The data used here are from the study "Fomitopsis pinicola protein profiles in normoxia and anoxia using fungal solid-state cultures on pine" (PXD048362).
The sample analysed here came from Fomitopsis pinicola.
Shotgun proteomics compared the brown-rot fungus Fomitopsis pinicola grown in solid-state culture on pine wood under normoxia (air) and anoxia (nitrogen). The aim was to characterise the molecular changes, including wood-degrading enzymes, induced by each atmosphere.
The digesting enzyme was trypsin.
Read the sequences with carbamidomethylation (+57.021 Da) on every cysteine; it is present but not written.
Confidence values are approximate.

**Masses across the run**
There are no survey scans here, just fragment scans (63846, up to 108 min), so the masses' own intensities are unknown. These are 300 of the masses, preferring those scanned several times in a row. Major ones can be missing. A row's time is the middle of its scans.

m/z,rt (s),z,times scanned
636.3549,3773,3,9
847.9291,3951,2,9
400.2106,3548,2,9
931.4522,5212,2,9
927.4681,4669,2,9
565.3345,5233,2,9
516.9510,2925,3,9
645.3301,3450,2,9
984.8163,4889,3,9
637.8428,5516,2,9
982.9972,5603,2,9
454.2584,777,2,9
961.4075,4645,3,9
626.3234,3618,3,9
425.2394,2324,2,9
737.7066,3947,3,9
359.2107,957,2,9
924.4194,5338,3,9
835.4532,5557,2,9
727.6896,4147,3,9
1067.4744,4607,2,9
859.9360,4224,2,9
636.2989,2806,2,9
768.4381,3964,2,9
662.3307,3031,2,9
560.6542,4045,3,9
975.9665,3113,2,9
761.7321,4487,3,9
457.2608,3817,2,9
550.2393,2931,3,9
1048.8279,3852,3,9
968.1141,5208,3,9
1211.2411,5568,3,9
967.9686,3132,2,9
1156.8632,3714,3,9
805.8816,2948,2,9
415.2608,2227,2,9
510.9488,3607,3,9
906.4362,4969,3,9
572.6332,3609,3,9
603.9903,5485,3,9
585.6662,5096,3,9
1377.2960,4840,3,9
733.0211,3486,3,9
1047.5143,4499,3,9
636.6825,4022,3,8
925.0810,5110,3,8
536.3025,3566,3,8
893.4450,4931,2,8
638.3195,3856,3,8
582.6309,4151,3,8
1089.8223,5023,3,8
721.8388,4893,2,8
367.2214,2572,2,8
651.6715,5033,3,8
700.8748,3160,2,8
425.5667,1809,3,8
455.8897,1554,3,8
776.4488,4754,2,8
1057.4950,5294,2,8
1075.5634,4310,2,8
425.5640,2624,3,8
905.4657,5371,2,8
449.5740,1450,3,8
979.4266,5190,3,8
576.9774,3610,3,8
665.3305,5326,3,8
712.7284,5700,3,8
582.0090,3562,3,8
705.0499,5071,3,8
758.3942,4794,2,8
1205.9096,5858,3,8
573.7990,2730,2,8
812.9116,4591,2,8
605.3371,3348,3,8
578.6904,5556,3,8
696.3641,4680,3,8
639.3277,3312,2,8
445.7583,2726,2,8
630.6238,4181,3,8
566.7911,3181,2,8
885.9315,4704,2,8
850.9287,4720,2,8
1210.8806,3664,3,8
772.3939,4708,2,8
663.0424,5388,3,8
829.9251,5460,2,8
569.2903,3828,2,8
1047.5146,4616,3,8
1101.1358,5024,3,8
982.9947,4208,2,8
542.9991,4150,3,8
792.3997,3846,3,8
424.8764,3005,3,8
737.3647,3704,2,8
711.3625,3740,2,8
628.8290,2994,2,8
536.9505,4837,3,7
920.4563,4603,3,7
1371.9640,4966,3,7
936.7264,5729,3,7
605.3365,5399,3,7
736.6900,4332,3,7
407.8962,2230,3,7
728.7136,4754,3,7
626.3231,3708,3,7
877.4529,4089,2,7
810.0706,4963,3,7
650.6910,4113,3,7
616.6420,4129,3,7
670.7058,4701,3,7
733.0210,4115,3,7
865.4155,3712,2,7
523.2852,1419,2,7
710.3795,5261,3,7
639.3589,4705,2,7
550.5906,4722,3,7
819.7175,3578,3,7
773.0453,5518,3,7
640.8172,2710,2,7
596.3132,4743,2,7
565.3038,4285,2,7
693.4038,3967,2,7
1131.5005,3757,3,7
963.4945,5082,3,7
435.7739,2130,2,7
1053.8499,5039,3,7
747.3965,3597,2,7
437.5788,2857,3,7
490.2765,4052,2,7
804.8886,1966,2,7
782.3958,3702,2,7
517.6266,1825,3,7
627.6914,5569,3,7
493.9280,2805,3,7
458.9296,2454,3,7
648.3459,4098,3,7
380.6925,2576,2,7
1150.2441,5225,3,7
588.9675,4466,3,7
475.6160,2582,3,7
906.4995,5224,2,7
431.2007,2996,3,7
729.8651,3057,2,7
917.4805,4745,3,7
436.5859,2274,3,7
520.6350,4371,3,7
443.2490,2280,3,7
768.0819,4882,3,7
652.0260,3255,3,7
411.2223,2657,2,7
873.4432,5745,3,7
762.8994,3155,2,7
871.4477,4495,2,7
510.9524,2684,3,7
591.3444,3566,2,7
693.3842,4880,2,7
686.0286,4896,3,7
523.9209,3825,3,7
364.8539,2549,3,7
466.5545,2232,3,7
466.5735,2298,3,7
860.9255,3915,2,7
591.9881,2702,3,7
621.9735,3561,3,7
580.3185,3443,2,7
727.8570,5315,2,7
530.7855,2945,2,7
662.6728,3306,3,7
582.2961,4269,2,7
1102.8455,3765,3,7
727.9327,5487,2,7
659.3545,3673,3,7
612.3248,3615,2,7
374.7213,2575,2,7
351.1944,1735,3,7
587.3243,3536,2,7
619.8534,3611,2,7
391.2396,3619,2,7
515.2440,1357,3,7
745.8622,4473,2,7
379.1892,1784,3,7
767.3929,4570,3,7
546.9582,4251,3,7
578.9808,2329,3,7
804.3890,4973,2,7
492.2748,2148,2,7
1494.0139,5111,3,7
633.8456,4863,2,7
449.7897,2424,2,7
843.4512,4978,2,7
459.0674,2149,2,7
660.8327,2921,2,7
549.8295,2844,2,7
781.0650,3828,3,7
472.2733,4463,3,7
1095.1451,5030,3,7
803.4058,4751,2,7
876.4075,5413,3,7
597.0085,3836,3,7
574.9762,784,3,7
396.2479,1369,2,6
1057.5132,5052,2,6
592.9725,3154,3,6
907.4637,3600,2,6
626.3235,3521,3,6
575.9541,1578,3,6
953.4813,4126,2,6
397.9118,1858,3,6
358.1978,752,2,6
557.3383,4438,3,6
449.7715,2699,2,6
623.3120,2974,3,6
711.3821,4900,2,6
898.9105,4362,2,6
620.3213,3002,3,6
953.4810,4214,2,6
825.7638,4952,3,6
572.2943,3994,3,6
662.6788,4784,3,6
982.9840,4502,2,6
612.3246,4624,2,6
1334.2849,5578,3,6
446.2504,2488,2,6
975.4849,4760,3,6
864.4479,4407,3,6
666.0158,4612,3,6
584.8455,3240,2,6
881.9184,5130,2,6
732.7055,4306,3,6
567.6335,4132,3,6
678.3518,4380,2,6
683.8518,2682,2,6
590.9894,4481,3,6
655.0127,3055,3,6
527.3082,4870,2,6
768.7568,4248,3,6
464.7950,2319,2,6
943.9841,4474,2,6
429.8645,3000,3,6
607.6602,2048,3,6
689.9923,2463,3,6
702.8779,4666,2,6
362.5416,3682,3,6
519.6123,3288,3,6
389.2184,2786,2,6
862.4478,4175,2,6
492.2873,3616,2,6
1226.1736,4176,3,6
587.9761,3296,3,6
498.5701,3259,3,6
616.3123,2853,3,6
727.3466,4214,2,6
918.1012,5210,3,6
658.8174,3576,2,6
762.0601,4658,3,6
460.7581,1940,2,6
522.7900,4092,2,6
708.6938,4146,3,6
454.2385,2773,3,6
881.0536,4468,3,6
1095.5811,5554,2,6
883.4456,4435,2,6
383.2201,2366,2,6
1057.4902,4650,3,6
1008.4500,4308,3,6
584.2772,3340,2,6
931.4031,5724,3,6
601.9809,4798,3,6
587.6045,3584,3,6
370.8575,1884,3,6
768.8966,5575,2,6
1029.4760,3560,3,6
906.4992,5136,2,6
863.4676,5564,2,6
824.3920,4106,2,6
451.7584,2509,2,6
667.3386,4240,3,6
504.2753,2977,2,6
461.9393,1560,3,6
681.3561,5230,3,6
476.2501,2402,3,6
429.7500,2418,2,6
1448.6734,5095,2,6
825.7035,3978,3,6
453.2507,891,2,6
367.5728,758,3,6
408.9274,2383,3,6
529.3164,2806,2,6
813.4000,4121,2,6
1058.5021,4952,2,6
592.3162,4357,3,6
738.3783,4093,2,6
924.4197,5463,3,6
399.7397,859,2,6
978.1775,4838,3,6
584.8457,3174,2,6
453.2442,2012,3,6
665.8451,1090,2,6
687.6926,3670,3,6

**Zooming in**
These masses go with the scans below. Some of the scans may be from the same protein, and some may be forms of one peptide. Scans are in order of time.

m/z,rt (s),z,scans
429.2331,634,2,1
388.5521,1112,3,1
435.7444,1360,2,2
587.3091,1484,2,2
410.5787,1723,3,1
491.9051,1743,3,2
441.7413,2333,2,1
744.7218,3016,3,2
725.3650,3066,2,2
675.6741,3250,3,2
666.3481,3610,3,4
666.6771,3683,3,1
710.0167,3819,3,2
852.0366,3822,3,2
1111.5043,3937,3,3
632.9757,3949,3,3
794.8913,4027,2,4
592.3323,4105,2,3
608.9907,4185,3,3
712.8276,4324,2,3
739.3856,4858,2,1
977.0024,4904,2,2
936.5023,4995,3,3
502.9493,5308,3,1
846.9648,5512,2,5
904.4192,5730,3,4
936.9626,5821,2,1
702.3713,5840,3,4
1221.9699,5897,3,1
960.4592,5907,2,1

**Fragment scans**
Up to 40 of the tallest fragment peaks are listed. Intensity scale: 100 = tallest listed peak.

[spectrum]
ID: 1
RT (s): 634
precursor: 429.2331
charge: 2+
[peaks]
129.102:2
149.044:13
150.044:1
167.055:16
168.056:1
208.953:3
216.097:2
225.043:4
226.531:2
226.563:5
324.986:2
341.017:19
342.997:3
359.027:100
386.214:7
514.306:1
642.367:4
Fragment matches:
386.214  y4+
514.306  y5+ +K
642.367  y6+ +Q
216.097  b2+ +SQ
ID: SQQKPGGR
ID confidence: 0.90

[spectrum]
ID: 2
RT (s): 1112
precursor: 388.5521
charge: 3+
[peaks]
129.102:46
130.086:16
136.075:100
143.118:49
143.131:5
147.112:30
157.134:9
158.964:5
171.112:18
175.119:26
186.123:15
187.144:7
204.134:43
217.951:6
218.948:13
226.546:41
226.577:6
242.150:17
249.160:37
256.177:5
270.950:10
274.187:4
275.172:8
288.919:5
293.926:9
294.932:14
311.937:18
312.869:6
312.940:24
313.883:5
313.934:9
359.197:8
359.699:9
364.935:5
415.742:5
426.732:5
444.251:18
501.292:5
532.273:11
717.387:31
Fragment matches:
147.112  y1+ +K
275.172  y3+ +GA
532.273  y5+ +EQ
717.387  y7+ +GK
359.197  y7++
415.742  y8++ +L
444.251  y9++ +G
129.102  y1-H2O+
130.086  y1-NH3+
249.160  a2+
136.075  imm Y
ID: YIGLGKEQGAK
ID confidence: 0.98

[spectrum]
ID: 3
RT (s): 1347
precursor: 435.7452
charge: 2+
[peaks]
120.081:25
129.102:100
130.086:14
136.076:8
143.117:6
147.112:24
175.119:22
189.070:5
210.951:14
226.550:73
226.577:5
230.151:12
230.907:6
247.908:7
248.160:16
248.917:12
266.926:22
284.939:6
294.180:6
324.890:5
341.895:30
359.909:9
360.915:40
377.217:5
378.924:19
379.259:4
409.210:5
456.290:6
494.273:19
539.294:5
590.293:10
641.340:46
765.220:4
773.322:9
Fragment matches:
175.119  y1+ +R
494.273  y4+ +AFT
641.340  y5+ +F
230.151  b2+ +TK
377.217  b3+ +F
120.081  imm F
ID: TKFAFTR
ID confidence: 0.70

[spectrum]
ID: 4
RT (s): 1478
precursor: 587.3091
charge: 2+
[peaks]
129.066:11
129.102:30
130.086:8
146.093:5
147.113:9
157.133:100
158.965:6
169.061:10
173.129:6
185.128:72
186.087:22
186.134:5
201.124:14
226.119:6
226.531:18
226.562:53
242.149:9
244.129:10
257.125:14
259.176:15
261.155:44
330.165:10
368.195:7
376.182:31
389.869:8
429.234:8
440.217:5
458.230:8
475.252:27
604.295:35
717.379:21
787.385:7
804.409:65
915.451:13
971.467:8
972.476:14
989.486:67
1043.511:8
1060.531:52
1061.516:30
Fragment matches:
147.113  y1+ +K
261.155  y2+ +N
376.182  y3+ +D
475.252  y4+ +V
604.295  y5+ +E
717.379  y6+ +L
804.409  y7+ +S
989.486  y9+ +GQ
1060.531  y10+ +A
185.128  b2+ +IA
242.149  b3+ +G
129.102  y1-H2O+
130.086  y1-NH3+
244.129  y2-NH3+
458.230  y4-NH3+
787.385  y7-NH3+
915.451  y8-NH3+
971.467  y9-H2O+
1043.511  y10-NH3+
440.217  b5-NH3+
157.133  a2+
129.066  internal AG
173.129  internal SL-CO
186.087  internal GQ
201.124  internal SL
257.125  internal AGQ
330.165  internal SLE
429.234  internal SLEV
ID: IAGQSLEVDNK
ID confidence: 0.99

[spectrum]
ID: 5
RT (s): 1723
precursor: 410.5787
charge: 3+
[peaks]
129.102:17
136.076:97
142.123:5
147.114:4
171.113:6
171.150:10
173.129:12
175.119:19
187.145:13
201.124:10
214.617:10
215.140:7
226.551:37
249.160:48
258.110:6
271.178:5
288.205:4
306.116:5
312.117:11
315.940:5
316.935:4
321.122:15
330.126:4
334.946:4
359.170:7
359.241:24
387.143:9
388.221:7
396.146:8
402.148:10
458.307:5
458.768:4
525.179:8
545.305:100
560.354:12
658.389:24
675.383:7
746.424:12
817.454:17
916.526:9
Fragment matches:
175.119  y1+ +R
560.354  y5+
675.383  y6+ +D
746.424  y7+ +A
817.454  y8+ +A
916.526  y9+ +V
458.768  y9++
215.140  b2+ +IT
187.145  a2+
ID: ITVVAADGLSKR
ID confidence: 0.99

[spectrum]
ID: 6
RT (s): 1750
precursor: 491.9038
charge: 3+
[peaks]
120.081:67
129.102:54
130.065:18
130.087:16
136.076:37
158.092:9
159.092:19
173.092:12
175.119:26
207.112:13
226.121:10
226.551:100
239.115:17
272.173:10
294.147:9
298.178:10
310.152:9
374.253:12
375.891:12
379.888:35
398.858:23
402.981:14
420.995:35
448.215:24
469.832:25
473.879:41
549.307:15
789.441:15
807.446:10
Fragment matches:
175.119  y1+ +R
448.215  y4+ +TGD
549.307  b5+
158.092  y1-NH3+
120.081  imm F
136.076  imm Y
ID: KGSYLFDSQTGDR
ID confidence: 0.90

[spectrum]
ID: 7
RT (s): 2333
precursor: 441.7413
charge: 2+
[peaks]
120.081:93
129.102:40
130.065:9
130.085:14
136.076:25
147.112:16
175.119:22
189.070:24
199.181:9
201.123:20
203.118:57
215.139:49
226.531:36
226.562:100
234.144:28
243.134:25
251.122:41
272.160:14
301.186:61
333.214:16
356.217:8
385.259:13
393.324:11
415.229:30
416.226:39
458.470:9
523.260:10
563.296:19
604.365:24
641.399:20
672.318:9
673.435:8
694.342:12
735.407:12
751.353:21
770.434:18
Fragment matches:
147.112  y1+ +K
234.144  y2+ +S
333.214  y3+ +V
604.365  y6+ +SAL
735.407  y7+ +M
129.102  y1-H2O+
130.085  y1-NH3+
215.139  y4-NH3++
251.122  a2+
272.160  internal SAL
120.081  imm F
ID: FMSALVSK
ID confidence: 0.85

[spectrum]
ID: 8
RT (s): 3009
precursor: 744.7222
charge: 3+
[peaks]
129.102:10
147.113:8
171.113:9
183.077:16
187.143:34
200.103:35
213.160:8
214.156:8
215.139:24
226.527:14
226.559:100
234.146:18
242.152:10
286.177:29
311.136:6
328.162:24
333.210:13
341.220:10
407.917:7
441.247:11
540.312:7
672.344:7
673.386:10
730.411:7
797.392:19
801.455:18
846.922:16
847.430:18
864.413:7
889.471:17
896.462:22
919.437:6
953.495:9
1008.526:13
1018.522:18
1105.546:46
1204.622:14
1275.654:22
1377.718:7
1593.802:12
Fragment matches:
147.113  y1+ +K
234.146  y2+ +S
333.210  y3+ +V
730.411  y8+
801.455  y9+ +A
797.392  y16++
846.922  y17++ +V
896.462  y18++ +V
200.103  b2+ +AQ
328.162  b3+ +Q
441.247  b4+ +L
540.312  b5+ +V
129.102  y1-H2O+
1008.526  y20-NH3++
183.077  b2-NH3+
311.136  b3-NH3+
341.220  internal QLV
847.430  y17++ isotope
ID: AQQLVVTDGFDEKASGGPVVSK
ID confidence: 0.99
Likely co-fragmented peptide: TIAVSESESGIQIR/2 at m/z 745.40, with b2+ 215.139, b3+ 286.177, y8+ 889.471, y9+ 1018.522, y10+ 1105.546, y11+ 1204.622, y12+ 1275.654

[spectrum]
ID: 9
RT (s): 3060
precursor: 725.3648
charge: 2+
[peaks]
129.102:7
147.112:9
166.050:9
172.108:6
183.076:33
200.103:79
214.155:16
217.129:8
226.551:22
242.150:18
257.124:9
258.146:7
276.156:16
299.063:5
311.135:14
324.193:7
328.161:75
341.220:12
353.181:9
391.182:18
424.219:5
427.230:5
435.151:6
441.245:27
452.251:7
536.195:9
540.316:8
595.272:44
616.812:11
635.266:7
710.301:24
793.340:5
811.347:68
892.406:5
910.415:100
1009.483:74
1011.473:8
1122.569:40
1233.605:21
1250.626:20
Compared with scan 8, this peptide measures about 782.43 Da lighter. Shared peaks include that scan's b2+, b3+, b4+, b5+ and y1+.
Fragment matches:
147.112  y1+ +K
276.156  y2+ +E
391.182  y3+ +D
595.272  y5+ +GF
710.301  y6+ +D
811.347  y7+ +T
910.415  y8+ +V
1009.483  y9+ +V
1122.569  y10+ +L
1250.626  y11+ +Q
200.103  b2+ +AQ
328.161  b3+ +Q
441.245  b4+ +L
540.316  b5+ +V
129.102  y1-H2O+
258.146  y2-H2O+
793.340  y7-H2O+
892.406  y8-H2O+
1233.605  y11-NH3+
616.812  y11-H2O++
183.076  b2-NH3+
311.135  b3-NH3+
424.219  b4-NH3+
172.108  a2+
214.155  internal QL-CO
242.150  internal QL
257.124  internal QQ
341.220  internal QLV
435.151  internal DGFD
ID: AQQLVVTDGFDEK
ID confidence: 0.99

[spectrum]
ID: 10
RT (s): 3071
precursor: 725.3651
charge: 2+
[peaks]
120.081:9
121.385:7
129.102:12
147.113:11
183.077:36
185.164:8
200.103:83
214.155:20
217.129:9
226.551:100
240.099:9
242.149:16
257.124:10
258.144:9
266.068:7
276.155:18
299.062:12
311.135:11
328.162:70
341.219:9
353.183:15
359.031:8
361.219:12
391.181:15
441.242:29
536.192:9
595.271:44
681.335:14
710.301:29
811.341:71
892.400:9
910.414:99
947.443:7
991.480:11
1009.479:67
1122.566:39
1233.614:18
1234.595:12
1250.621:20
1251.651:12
Same precursor as scan 9 and at about the same time. Recurring here: that scan's y3+, y5+, y6+, y7+, y8+, y9+, y10+ and y11+.
Fragment matches:
147.113  y1+ +K
276.155  y2+ +E
391.181  y3+ +D
595.271  y5+ +GF
710.301  y6+ +D
811.341  y7+ +T
910.414  y8+ +V
1009.479  y9+ +V
1122.566  y10+ +L
1250.621  y11+ +Q
200.103  b2+ +AQ
328.162  b3+ +Q
441.242  b4+ +L
129.102  y1-H2O+
258.144  y2-H2O+
892.400  y8-H2O+
991.480  y9-H2O+
1233.614  y11-NH3+
681.335  y12-NH3++
183.077  b2-NH3+
311.135  b3-NH3+
214.155  internal QL-CO
242.149  internal QL
257.124  internal QQ
341.219  internal QLV
120.081  imm F
ID: AQQLVVTDGFDEK
ID confidence: 0.99

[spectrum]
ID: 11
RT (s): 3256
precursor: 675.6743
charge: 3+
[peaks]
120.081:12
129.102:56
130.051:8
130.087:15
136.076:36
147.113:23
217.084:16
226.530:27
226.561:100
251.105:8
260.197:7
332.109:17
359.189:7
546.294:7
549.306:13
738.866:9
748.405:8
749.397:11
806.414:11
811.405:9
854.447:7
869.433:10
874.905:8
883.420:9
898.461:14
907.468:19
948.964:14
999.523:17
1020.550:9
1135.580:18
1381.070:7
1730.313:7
Fragment matches:
147.113  y1+ +K
260.197  y2+ +L
898.461  y7+
999.523  y8+ +T
738.866  y12++
948.964  y16++
549.306  b5+
811.405  b7+ +FD
883.420  b15++
129.102  y1-H2O+
130.087  y1-NH3+
874.905  b15-NH3++
120.081  imm F
136.076  imm Y
ID: KGSYLFDSQTGDRFYLK
ID confidence: 0.90

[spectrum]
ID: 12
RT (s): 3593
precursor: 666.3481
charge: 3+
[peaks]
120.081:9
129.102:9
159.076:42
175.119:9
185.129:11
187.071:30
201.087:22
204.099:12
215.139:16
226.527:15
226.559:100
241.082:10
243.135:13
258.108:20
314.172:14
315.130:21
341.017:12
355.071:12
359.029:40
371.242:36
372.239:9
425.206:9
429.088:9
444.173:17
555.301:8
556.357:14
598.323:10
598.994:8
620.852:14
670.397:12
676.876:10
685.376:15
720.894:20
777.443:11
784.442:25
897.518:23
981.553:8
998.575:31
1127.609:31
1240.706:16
Fragment matches:
175.119  y1+ +R
371.242  y3+ +PV
556.357  y5+ +GK
670.397  y6+ +N
784.442  y7+ +N
897.518  y8+ +L
998.575  y9+ +T
1127.609  y10+ +E
1240.706  y11+ +L
620.852  y11++
685.376  y12++ +E
720.894  y13++ +A
777.443  y14++ +L
187.071  b2+ +DA
315.130  b3+ +Q
444.173  b4+ +E
981.553  y9-NH3+
555.301  y10-H2O++
159.076  a2+
185.129  internal LA
201.087  internal AE
215.139  internal TL
243.135  internal EL
258.108  internal QE
314.172  internal ELA
ID: DAQELAELETLNNGKPVR
ID confidence: 0.99

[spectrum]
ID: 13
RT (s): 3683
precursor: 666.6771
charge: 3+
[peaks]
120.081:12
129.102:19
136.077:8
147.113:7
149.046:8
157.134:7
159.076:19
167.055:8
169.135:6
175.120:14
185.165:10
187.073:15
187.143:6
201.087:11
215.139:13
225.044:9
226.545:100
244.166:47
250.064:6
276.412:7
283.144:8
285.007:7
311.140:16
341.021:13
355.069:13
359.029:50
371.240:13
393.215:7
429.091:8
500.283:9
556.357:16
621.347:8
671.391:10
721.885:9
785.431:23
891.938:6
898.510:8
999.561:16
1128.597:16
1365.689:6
Against scan 12, this peptide measures about 0.99 Da heavier. Shared peaks include scan 12's b2+, y1+, y3+ and y5+. Shifted by that mass: scan 12's y6+ to 671.391, y7+ to 785.431, y8+ to 898.510, y9+ to 999.561, y10+ to 1128.597.
Fragment matches:
175.120  y1+ +R
371.240  y3+ +PV
556.357  y5+ +GK
671.391  y6+ +N(+0.98)
785.431  y7+ +N
393.215  y7++
898.510  y8+ +L
999.561  y9+ +T
500.283  y9++
1128.597  y10+ +E
621.347  y11++ +L
187.073  b2+ +DA
159.076  a2+
ID: DAQELAELETLNN(+0.98)GKPVR
ID confidence: 0.98

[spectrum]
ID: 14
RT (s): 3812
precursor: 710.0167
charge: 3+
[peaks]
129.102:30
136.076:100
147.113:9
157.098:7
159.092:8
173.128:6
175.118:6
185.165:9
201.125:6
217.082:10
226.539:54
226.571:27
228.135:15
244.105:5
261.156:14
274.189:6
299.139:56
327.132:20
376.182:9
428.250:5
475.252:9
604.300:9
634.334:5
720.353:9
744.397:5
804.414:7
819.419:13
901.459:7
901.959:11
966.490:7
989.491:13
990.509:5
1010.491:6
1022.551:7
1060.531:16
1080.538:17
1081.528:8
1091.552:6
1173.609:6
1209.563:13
Relative to scan 4, the neutral mass is about 954.42 Da heavier. Recurring here: scan 4's y1+, y2+, y3+, y4+, y5+, y7+, y9+ and y10+.
Fragment matches:
147.113  y1+ +K
261.156  y2+ +N
376.182  y3+ +D
475.252  y4+ +V
604.300  y5+ +E
804.414  y7+ +SL
989.491  y9+ +GQ
1060.531  y10+ +A
1173.609  y11+ +I
744.397  y14++ +ADK
901.459  y17++ +AGW
327.132  b2+ +YY
129.102  y1-H2O+
299.139  a2+
173.128  internal SL-CO
201.125  internal SL
428.250  internal ADKI
136.076  imm Y
159.092  imm W
901.959  y17++ isotope
ID: YYAGWADKIAGQSLEVDNK
ID confidence: 0.99
Likely co-fragmented peptide: GVAINFVTTEDVR/2 at m/z 710.87, with b2+ 157.098, y1+ 175.118, b3+ 228.135, y2+ 274.189, y6+ 720.353, y7+ 819.419, y8+ 966.490, y9+ 1080.538

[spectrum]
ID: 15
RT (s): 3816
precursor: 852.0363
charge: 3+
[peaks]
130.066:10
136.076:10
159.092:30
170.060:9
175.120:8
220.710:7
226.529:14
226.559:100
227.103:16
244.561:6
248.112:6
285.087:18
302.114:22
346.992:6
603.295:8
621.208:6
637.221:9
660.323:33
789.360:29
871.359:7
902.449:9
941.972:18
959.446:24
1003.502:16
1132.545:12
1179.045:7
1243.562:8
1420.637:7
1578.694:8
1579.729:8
Fragment matches:
175.120  y1+ +R
603.295  y5+
660.323  y6+ +G
789.360  y7+ +E
902.449  y8+ +I
1003.502  y9+ +T
1132.545  y10+ +E
1420.637  y12+ +CQ
1578.694  y14+ +GT
959.446  y17++ +PEL
302.114  b2+ +WD
637.221  b5+ +YGD
1243.562  y11-NH3+
227.103  internal PE
136.076  imm Y
159.092  imm W
ID: WDYGDPELGTCQETIEGGSHFR
ID confidence: 0.99

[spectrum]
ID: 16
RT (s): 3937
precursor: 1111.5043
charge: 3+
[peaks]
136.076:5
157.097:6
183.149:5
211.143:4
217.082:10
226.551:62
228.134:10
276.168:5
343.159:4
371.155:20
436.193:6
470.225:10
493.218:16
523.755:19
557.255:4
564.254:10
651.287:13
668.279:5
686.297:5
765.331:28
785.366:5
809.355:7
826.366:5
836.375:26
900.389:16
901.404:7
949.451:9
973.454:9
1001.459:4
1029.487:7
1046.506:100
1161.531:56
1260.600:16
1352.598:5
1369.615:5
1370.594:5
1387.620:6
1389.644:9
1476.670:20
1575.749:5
Fragment matches:
276.168  y2+ +TR
436.193  y3+ +C
493.218  y4+ +G
564.254  y5+ +A
651.287  y6+ +S
765.331  y7+ +N
836.375  y8+ +A
949.451  y9+ +L
1046.506  y10+ +P
523.755  y10++
1161.531  y11+ +D
1260.600  y12+ +V
1389.644  y13+ +E
1476.670  y14+ +S
1575.749  y15+ +V
973.454  y19++
157.097  b2+ +GV
228.134  b3+ +A
826.366  b8+
1387.620  b14+
1029.487  y10-NH3+
809.355  b8-NH3+
1369.615  b14-H2O+
1370.594  b14-NH3+
183.149  internal PL-CO
211.143  internal PL
217.082  internal SE
343.159  internal TPSG
371.155  internal PSGE
470.225  internal PSGEV
557.255  internal PSGEVS
136.076  imm Y
ID: GVAYASNYGTSQSTPSGEVSEVDPLANSAGCTR
ID confidence: 0.99

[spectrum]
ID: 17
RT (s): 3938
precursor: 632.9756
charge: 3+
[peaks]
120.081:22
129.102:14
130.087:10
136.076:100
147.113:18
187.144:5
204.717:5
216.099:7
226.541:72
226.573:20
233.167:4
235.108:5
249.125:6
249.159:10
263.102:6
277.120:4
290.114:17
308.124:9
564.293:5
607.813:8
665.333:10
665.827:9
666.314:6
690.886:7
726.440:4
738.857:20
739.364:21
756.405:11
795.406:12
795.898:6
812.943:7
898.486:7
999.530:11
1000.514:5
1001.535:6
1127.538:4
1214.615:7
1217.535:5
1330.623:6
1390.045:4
Against scan 11, this peptide measures about 128.10 Da lighter. Shared peaks include scan 11's y1+, y8+ and y12++.
Fragment matches:
147.113  y1+ +K
726.440  y5+
898.486  y7+ +GD
999.530  y8+ +T
564.293  y9++ +Q
1214.615  y10+ +S
607.813  y10++
665.333  y11++ +D
738.857  y12++ +F
795.406  y13++ +L
308.124  b3+ +GSY
129.102  y1-H2O+
130.087  y1-NH3+
290.114  b3-H2O+
216.099  internal SQ
235.108  internal FD-CO
263.102  internal FD
120.081  imm F
136.076  imm Y
739.364  y12++ isotope
ID: GSYLFDSQTGDRFYLK
ID confidence: 0.99

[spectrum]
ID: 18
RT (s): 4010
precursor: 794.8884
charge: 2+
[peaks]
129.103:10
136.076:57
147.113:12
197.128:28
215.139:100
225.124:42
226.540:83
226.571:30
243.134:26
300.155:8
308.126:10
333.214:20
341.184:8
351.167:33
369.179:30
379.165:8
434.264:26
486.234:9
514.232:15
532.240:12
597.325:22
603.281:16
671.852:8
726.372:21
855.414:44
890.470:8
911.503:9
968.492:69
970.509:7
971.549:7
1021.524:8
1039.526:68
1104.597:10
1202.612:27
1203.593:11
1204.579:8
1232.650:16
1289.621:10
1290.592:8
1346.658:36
Fragment matches:
147.113  y1+ +K
333.214  y3+ +SV
434.264  y4+ +T
597.325  y5+ +Y
726.372  y6+ +E
855.414  y7+ +E
968.492  y8+ +L
1039.526  y9+ +A
1202.612  y10+ +Y
1289.621  y11+ +S
1346.658  y12+ +G
243.134  b2+ +EL
300.155  b3+ +G
129.103  y1-H2O+
1021.524  y9-H2O+
225.124  b2-H2O+
369.179  b4-H2O+
532.240  b5-H2O+
603.281  b6-H2O+
215.139  a2+
308.126  internal GSY
136.076  imm Y
ID: ELGSYALEEYTSVK
ID confidence: 0.99

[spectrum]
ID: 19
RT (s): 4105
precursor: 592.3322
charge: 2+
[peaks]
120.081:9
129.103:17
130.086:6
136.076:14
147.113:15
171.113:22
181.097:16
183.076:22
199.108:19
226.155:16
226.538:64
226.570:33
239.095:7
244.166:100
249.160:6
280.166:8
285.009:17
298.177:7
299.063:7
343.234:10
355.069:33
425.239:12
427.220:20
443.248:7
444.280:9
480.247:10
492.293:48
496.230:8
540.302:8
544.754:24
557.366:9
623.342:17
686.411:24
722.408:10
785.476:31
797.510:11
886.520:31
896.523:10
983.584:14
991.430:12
Fragment matches:
147.113  y1+ +K
244.166  y2+ +P
343.234  y3+ +V
444.280  y4+ +T
557.366  y5+ +I
686.411  y6+ +E
785.476  y7+ +V
886.520  y8+ +T
983.584  y9+ +P
492.293  y9++
129.103  y1-H2O+
130.086  y1-NH3+
226.155  y2-H2O+
183.076  b2-H2O+
480.247  b5-H2O+
171.113  internal PT-CO
181.097  internal PT-H2O
199.108  internal PT
280.166  internal PTV-H2O
298.177  internal PTV
427.220  internal PTVE
443.248  internal TVEI
540.302  internal PTVEI
ID: (+42.01)-SAPTVEITVPK
ID confidence: 0.99

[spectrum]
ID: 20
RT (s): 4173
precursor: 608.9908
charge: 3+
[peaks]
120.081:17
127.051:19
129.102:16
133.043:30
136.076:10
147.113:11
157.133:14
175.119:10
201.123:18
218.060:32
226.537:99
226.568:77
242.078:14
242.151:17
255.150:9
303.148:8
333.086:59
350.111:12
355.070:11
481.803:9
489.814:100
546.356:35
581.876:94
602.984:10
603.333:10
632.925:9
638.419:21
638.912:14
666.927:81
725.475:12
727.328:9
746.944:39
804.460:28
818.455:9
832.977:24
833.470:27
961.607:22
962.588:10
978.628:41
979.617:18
Fragment matches:
175.119  y1+ +R
725.475  y6+
978.628  y9+ +PGV
489.814  y9++
546.356  y10++ +L
581.876  y11++ +A
638.419  y12++ +I
666.927  y13++ +G
746.944  y14++ +C
804.460  y15++ +D
832.977  y16++ +G
218.060  b2+ +CG
333.086  b3+ +D
255.150  y2-NH3+
961.607  y9-NH3+
133.043  a1+
602.984  parent-H2O+++
242.151  internal GIA
ID: CGDCGIALPGVIALRPR
ID confidence: 0.99

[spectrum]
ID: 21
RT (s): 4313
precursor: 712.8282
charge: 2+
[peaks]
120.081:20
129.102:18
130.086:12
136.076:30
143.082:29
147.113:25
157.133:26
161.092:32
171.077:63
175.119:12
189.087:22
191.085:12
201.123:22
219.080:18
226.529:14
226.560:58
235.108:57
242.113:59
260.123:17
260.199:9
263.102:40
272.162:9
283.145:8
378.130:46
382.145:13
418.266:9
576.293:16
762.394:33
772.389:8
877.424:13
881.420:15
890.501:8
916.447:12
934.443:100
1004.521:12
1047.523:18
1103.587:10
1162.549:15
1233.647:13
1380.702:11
Fragment matches:
175.119  y1+ +R
576.293  y4+ +QCL
762.394  y6+ +SV
877.424  y7+ +D
934.443  y8+ +G
1047.523  y9+ +I
1162.549  y10+ +D
263.102  b2+ +DF
378.130  b3+ +D
235.108  a2+
120.081  imm F
ID: DFDIGDSVQCLR
ID confidence: 0.99

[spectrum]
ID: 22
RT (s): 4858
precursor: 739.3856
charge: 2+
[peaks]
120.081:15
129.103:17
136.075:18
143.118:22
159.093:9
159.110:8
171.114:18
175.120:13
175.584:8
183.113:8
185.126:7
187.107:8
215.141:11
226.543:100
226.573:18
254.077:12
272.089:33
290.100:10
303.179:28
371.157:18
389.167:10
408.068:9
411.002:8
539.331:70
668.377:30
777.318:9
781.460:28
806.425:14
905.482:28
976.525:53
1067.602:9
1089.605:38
Fragment matches:
175.120  y1+ +R
303.179  y2+ +Q
806.425  y6+
905.482  y7+ +V
976.525  y8+ +A
1089.605  y9+ +I
290.100  b3+ +DSS
389.167  b4+ +V
272.089  b3-H2O+
371.157  b4-H2O+
120.081  imm F
ID: DSSVIAVQIFDQR
ID confidence: 0.99

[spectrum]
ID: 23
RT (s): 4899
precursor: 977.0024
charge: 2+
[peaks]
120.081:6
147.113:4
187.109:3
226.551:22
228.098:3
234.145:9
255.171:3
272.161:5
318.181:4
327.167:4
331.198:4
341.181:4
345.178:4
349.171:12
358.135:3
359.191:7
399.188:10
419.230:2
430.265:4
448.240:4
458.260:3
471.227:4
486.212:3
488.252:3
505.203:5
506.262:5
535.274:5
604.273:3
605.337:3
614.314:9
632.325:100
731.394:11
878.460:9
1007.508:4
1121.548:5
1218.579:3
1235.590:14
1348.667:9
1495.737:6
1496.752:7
Fragment matches:
147.113  y1+ +K
234.145  y2+ +S
349.171  y3+ +D
448.240  y4+ +V
535.274  y5+ +S
632.325  y6+ +P
731.394  y7+ +V
878.460  y8+ +F
1007.508  y9+ +E
1121.548  y10+ +N
1235.590  y11+ +N
1348.667  y12+ +I
1495.737  y13+ +F
187.109  b2+ +VS
345.178  b4+ +TG
458.260  b5+ +L
605.337  b6+ +F
614.314  y6-H2O+
1218.579  y11-NH3+
327.167  b4-H2O+
430.265  a5+
272.161  internal TGL
318.181  internal GLF
358.135  internal NNE
359.191  internal STGL
399.188  internal PSVD
419.230  internal TGLF
505.203  internal NNEF
120.081  imm F
1496.752  y13+ isotope
ID: VSTGLFINNEFVPSVDSK
ID confidence: 0.99

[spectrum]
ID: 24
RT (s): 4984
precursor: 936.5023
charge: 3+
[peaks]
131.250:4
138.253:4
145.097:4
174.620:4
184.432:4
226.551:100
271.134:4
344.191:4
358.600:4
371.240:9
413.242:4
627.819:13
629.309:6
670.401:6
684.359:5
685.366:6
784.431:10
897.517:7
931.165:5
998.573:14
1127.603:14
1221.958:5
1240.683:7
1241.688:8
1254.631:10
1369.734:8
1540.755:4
Relative to scan 12, the neutral mass is about 810.46 Da heavier. Shared peaks include that scan's y3+, y6+, y7+, y8+, y9+, y10+, y11+ and y12++. Shifted by that mass: scan 12's b4+ to 1254.631 (b11+ here).
Fragment matches:
371.240  y3+ +PVR
670.401  y6+ +NGK
784.431  y7+ +N
897.517  y8+ +L
998.573  y9+ +T
1127.603  y10+ +E
1240.683  y11+ +L
1369.734  y12+ +E
685.366  y12++
413.242  b4+
1254.631  b11+
627.819  b11++
684.359  b12++ +L
1241.688  y11+ isotope
ID: LADLIERDAQELAELETLNNGKPVR
ID confidence: 0.90

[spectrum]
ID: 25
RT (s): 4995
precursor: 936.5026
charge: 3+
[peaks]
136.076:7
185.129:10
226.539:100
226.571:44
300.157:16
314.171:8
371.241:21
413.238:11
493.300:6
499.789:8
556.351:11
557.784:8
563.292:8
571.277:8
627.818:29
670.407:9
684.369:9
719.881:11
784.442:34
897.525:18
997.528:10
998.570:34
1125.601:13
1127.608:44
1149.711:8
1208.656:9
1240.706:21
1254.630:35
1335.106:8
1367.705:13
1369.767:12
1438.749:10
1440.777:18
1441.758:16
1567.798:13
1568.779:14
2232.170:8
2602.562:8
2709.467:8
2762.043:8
The same precursor as scan 24 and at about the same time. Recurring here: that scan's b12++, y3+, y6+, y7+, y8+, y9+, y10+ and y11+.
Fragment matches:
371.241  y3+ +PVR
556.351  y5+ +GK
670.407  y6+ +N
784.442  y7+ +N
897.525  y8+ +L
998.570  y9+ +T
499.789  y9++
1127.608  y10+ +E
1240.706  y11+ +L
1369.767  y12+ +E
1440.777  y13+ +A
185.129  b2+ +LA
300.157  b3+ +D
413.238  b4+ +L
997.528  b9+
1125.601  b10+ +Q
563.292  b10++
1254.630  b11+ +E
627.818  b11++
1367.705  b12+ +L
684.369  b12++
1438.749  b13+ +A
719.881  b13++
1567.798  b14+ +E
314.171  internal ELA
ID: LADLIERDAQELAELETLNNGKPVR
ID confidence: 0.99

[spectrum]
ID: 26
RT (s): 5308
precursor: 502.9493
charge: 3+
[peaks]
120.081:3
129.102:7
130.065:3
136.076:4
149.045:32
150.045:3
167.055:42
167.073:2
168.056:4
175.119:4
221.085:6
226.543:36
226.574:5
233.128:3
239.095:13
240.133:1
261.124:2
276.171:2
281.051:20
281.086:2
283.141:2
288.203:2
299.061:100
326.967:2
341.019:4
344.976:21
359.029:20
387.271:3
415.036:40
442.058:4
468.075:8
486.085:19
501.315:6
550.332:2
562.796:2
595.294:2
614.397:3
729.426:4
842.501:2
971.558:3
Fragment matches:
175.119  y1+ +R
288.203  y2+ +I
387.271  y3+ +V
501.315  y4+ +N
614.397  y5+ +I
729.426  y6+ +D
842.501  y7+ +L
971.558  y8+ +E
550.332  y9++ +K
261.124  b2+ +PY
233.128  a2+
120.081  imm F
136.076  imm Y
ID: PYFKELDINVIR
ID confidence: 0.90

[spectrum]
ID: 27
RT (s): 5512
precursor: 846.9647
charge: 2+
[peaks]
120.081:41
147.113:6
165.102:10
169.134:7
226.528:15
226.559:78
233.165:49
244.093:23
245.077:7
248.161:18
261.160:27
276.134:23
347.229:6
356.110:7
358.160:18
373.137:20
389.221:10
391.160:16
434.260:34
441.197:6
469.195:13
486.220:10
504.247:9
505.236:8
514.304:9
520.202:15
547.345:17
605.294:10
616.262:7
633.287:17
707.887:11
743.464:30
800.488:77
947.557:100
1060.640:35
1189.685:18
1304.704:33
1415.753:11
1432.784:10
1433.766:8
Fragment matches:
147.113  y1+ +K
248.161  y2+ +T
347.229  y3+ +V
434.260  y4+ +S
547.345  y5+ +L
743.464  y7+ +PV
800.488  y8+ +G
947.557  y9+ +F
1060.640  y10+ +I
1189.685  y11+ +E
1304.704  y12+ +D
261.160  b2+ +IF
389.221  b3+ +Q
504.247  b4+ +D
633.287  b5+ +E
1415.753  y13-NH3+
707.887  y13-H2O++
616.262  b5-NH3+
233.165  a2+
605.294  a5+
244.093  internal QD
245.077  internal DE
276.134  internal FQ
358.160  internal DEI
373.137  internal QDE
391.160  internal FQD
486.220  internal QDEI
520.202  internal FQDE
120.081  imm F
ID: IFQDEIFGPVLSVTK
ID confidence: 0.99

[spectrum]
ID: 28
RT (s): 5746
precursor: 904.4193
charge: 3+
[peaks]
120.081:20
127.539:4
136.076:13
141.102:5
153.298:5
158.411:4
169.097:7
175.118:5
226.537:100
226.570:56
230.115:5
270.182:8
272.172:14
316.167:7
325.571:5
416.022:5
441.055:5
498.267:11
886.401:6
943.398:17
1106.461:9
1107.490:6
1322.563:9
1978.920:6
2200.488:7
Fragment matches:
175.118  y1+ +R
272.172  y2+ +P
498.267  y4+ +PE
886.401  y7+ +CNN
943.398  y8+ +G
1106.461  y9+ +Y
1322.563  y11+ +SE
230.115  b2+ +TQ
270.182  internal LGV
316.167  internal PAF
120.081  imm F
136.076  imm Y
ID: TQELADLGVPAFFSEYGCNNPEPR
ID confidence: 0.90

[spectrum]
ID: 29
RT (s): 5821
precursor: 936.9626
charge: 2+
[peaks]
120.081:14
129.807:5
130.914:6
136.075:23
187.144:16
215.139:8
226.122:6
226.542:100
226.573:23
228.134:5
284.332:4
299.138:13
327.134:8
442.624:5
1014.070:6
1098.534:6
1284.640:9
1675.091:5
Fragment matches:
1098.534  y9+
1284.640  y10+ +W
215.139  b2+ +TL
187.144  a2+
120.081  imm F
136.075  imm Y
ID: TLNPYWNESFDIFVK
ID confidence: 0.60

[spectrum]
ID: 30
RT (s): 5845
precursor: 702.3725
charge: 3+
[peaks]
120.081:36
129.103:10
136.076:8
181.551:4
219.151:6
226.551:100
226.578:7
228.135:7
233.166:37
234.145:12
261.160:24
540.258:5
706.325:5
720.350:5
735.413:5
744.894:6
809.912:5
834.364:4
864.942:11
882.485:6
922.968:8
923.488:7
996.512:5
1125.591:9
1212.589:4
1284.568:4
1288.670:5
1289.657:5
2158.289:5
Fragment matches:
234.145  y2+ +SK
735.413  y7+
882.485  y8+ +F
1125.591  y10+ +DK
1288.670  y11+ +Y
744.894  y13++ +SI
922.968  y16++ +VQE
996.512  y17++ +F
261.160  b2+ +LF
129.103  y1-H2O+
864.942  y15-NH3++
233.166  a2+
228.135  internal VQ
120.081  imm F
136.076  imm Y
ID: LFVQESIYDKFMSALVSK
ID confidence: 0.90

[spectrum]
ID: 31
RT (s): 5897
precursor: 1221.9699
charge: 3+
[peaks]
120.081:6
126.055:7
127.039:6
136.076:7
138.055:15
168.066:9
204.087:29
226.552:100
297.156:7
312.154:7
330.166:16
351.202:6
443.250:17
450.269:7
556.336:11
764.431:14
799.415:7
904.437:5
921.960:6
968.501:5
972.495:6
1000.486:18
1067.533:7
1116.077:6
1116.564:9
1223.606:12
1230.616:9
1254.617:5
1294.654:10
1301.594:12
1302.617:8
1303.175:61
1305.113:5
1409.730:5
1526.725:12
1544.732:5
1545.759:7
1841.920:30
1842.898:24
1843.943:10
Fragment matches:
1301.594  y13+
1544.732  y16+ +GSV
1841.920  y19+ +PSL
1254.617  y26++
1303.175  y27++ +P
330.166  b3+ +LSE
443.250  b4+ +L
556.336  b5+ +I
1526.725  y16-H2O+
1294.654  y27-NH3++
1545.759  y32-H2O++
312.154  b3-H2O+
351.202  internal PPGV
450.269  internal PPGVV
120.081  imm F
ID: LSELIVEAGFPPGVVNTVPSLGSVGGAALSSHMDIDK
ID confidence: 0.60

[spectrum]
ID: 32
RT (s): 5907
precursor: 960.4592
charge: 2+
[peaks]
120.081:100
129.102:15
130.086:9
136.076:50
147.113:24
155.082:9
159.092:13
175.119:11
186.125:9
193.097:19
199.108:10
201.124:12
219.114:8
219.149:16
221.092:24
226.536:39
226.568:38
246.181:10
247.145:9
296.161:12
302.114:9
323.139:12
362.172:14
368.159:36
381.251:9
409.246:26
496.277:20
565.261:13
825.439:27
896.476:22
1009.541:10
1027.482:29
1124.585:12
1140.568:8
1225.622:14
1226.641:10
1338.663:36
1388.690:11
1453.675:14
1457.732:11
Fragment matches:
147.113  y1+ +K
565.261  y5+
1027.482  y9+
1140.568  y10+ +I
1338.663  y12+ +PT
1453.675  y13+ +D
221.092  b2+ +GY
368.159  b3+ +F
129.102  y1-H2O+
130.086  y1-NH3+
193.097  a2+
199.108  internal PT
201.124  internal VT
219.149  internal FV-CO
247.145  internal FV
362.172  internal FVD
120.081  imm F
136.076  imm Y
ID: GYFVDPTIFTDVTADMK
ID confidence: 0.99
Likely co-fragmented peptide: QAILSETGGGETTSCYTDLASELSYVK/3 at m/z 960.79, with y2+ 246.181, y3+ 409.246, y4+ 496.277, y7+ 825.439, y8+ 896.476, y10+ 1124.585, y12+ 1388.690

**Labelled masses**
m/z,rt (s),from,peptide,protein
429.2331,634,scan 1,SQQKPGGR,Ribosomal protein L34e (S8DUW6)
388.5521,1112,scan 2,YIGLGKEQGAK,Aldehyde dehydrogenase domain-containing protein (S8DXK2)
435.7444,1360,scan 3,TKFAFTR (uncertain),"Aldehyde dehydrogenase domain-containing protein (S8DXK2), if the peptide is right"
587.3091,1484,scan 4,IAGQSLEVDNK,Aldehyde dehydrogenase domain-containing protein (S8DXK2)
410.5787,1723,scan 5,ITVVAADGLSKR,E3 ubiquitin-protein ligase (S8E4N7)
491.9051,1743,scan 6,KGSYLFDSQTGDR,"1,3-beta-glucanosyltransferase (S8DNE0)"
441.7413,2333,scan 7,FMSALVSK,Aldehyde dehydrogenase domain-containing protein (S8DXK2)
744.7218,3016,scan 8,AQQLVVTDGFDEKASGGPVVSK,Aldehyde dehydrogenase domain-containing protein (S8DXK2)
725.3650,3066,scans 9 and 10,AQQLVVTDGFDEK,Aldehyde dehydrogenase domain-containing protein (S8DXK2)
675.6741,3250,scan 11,KGSYLFDSQTGDRFYLK,"1,3-beta-glucanosyltransferase (S8DNE0)"
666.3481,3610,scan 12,DAQELAELETLNNGKPVR,Aldehyde dehydrogenase domain-containing protein (S8DXK2)
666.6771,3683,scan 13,DAQELAELETLNN(+0.98)GKPVR,Aldehyde dehydrogenase domain-containing protein (S8DXK2)
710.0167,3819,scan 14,YYAGWADKIAGQSLEVDNK,Aldehyde dehydrogenase domain-containing protein (S8DXK2)
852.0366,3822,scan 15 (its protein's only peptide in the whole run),WDYGDPELGTCQETIEGGSHFR,Uncharacterized protein (S8ELL8) (rests on one peptide)
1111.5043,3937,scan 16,GVAYASNYGTSQSTPSGEVSEVDPLANSAGCTR,"1,3-beta-glucanosyltransferase (S8DNE0)"
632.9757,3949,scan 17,GSYLFDSQTGDRFYLK,"1,3-beta-glucanosyltransferase (S8DNE0)"
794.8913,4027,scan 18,ELGSYALEEYTSVK,Aldehyde dehydrogenase domain-containing protein (S8DXK2)
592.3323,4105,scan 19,(+42.01)-SAPTVEITVPK,Aldehyde dehydrogenase domain-containing protein (S8DXK2)
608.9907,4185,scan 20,CGDCGIALPGVIALRPR,Ribosomal protein L34e (S8DUW6)
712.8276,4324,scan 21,DFDIGDSVQCLR,Aldehyde dehydrogenase domain-containing protein (S8DXK2)
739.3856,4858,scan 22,DSSVIAVQIFDQR,E3 ubiquitin-protein ligase (S8E4N7)
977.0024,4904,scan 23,VSTGLFINNEFVPSVDSK,Aldehyde dehydrogenase domain-containing protein (S8DXK2)
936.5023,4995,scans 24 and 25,LADLIERDAQELAELETLNNGKPVR,Aldehyde dehydrogenase domain-containing protein (S8DXK2)
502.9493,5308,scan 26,PYFKELDINVIR,"1,3-beta-glucanosyltransferase (S8DNE0)"
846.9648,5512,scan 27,IFQDEIFGPVLSVTK,Aldehyde dehydrogenase domain-containing protein (S8DXK2)
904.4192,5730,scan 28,TQELADLGVPAFFSEYGCNNPEPR,"1,3-beta-glucanosyltransferase (S8DNE0)"
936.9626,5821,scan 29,TLNPYWNESFDIFVK (uncertain),"E3 ubiquitin-protein ligase (S8E4N7), if the peptide is right"
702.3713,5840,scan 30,LFVQESIYDKFMSALVSK,Aldehyde dehydrogenase domain-containing protein (S8DXK2)
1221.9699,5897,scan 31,LSELIVEAGFPPGVVNTVPSLGSVGGAALSSHMDIDK (uncertain),"Aldehyde dehydrogenase domain-containing protein (S8DXK2), if the peptide is right"
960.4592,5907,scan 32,GYFVDPTIFTDVTADMK,Aldehyde dehydrogenase domain-containing protein (S8DXK2)

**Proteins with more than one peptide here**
- Scans 1 and 20: 2 peptides of Ribosomal protein L34e (FOMPIDRAFT_1025397, S8DUW6, Fomitopsis schrenkii). These scans cover residues 44-60 and 107-114 of its 115 residues.
- Scans 2, 4, 7, 8, 9, 10, 12, 13, 14, 18, 19, 21, 23, 24, 25, 27, 30 and 32: 15 peptides of Aldehyde dehydrogenase domain-containing protein (FOMPIDRAFT_1168103, S8DXK2, Fomitopsis schrenkii). These scans cover residues 2-12, 19-36, 92-116, 120-150, 310-349, 358-368, 380-411 and 478-491 of its 505 residues. Scans 3 and 31 may belong here too.
- Scans 5 and 22: 2 peptides of E3 ubiquitin-protein ligase (FOMPIDRAFT_1017735, S8E4N7, Fomitopsis schrenkii). These scans cover residues 16-27 and 70-82 of its 859 residues. Scan 29 may belong here too.
- Scans 6, 11, 16, 17, 26 and 28: 6 peptides of 1,3-beta-glucanosyltransferase (FOMPIDRAFT_1054649, S8DNE0, Fomitopsis schrenkii). These scans cover residues 26-75, 78-89 and 247-270 of its 548 residues.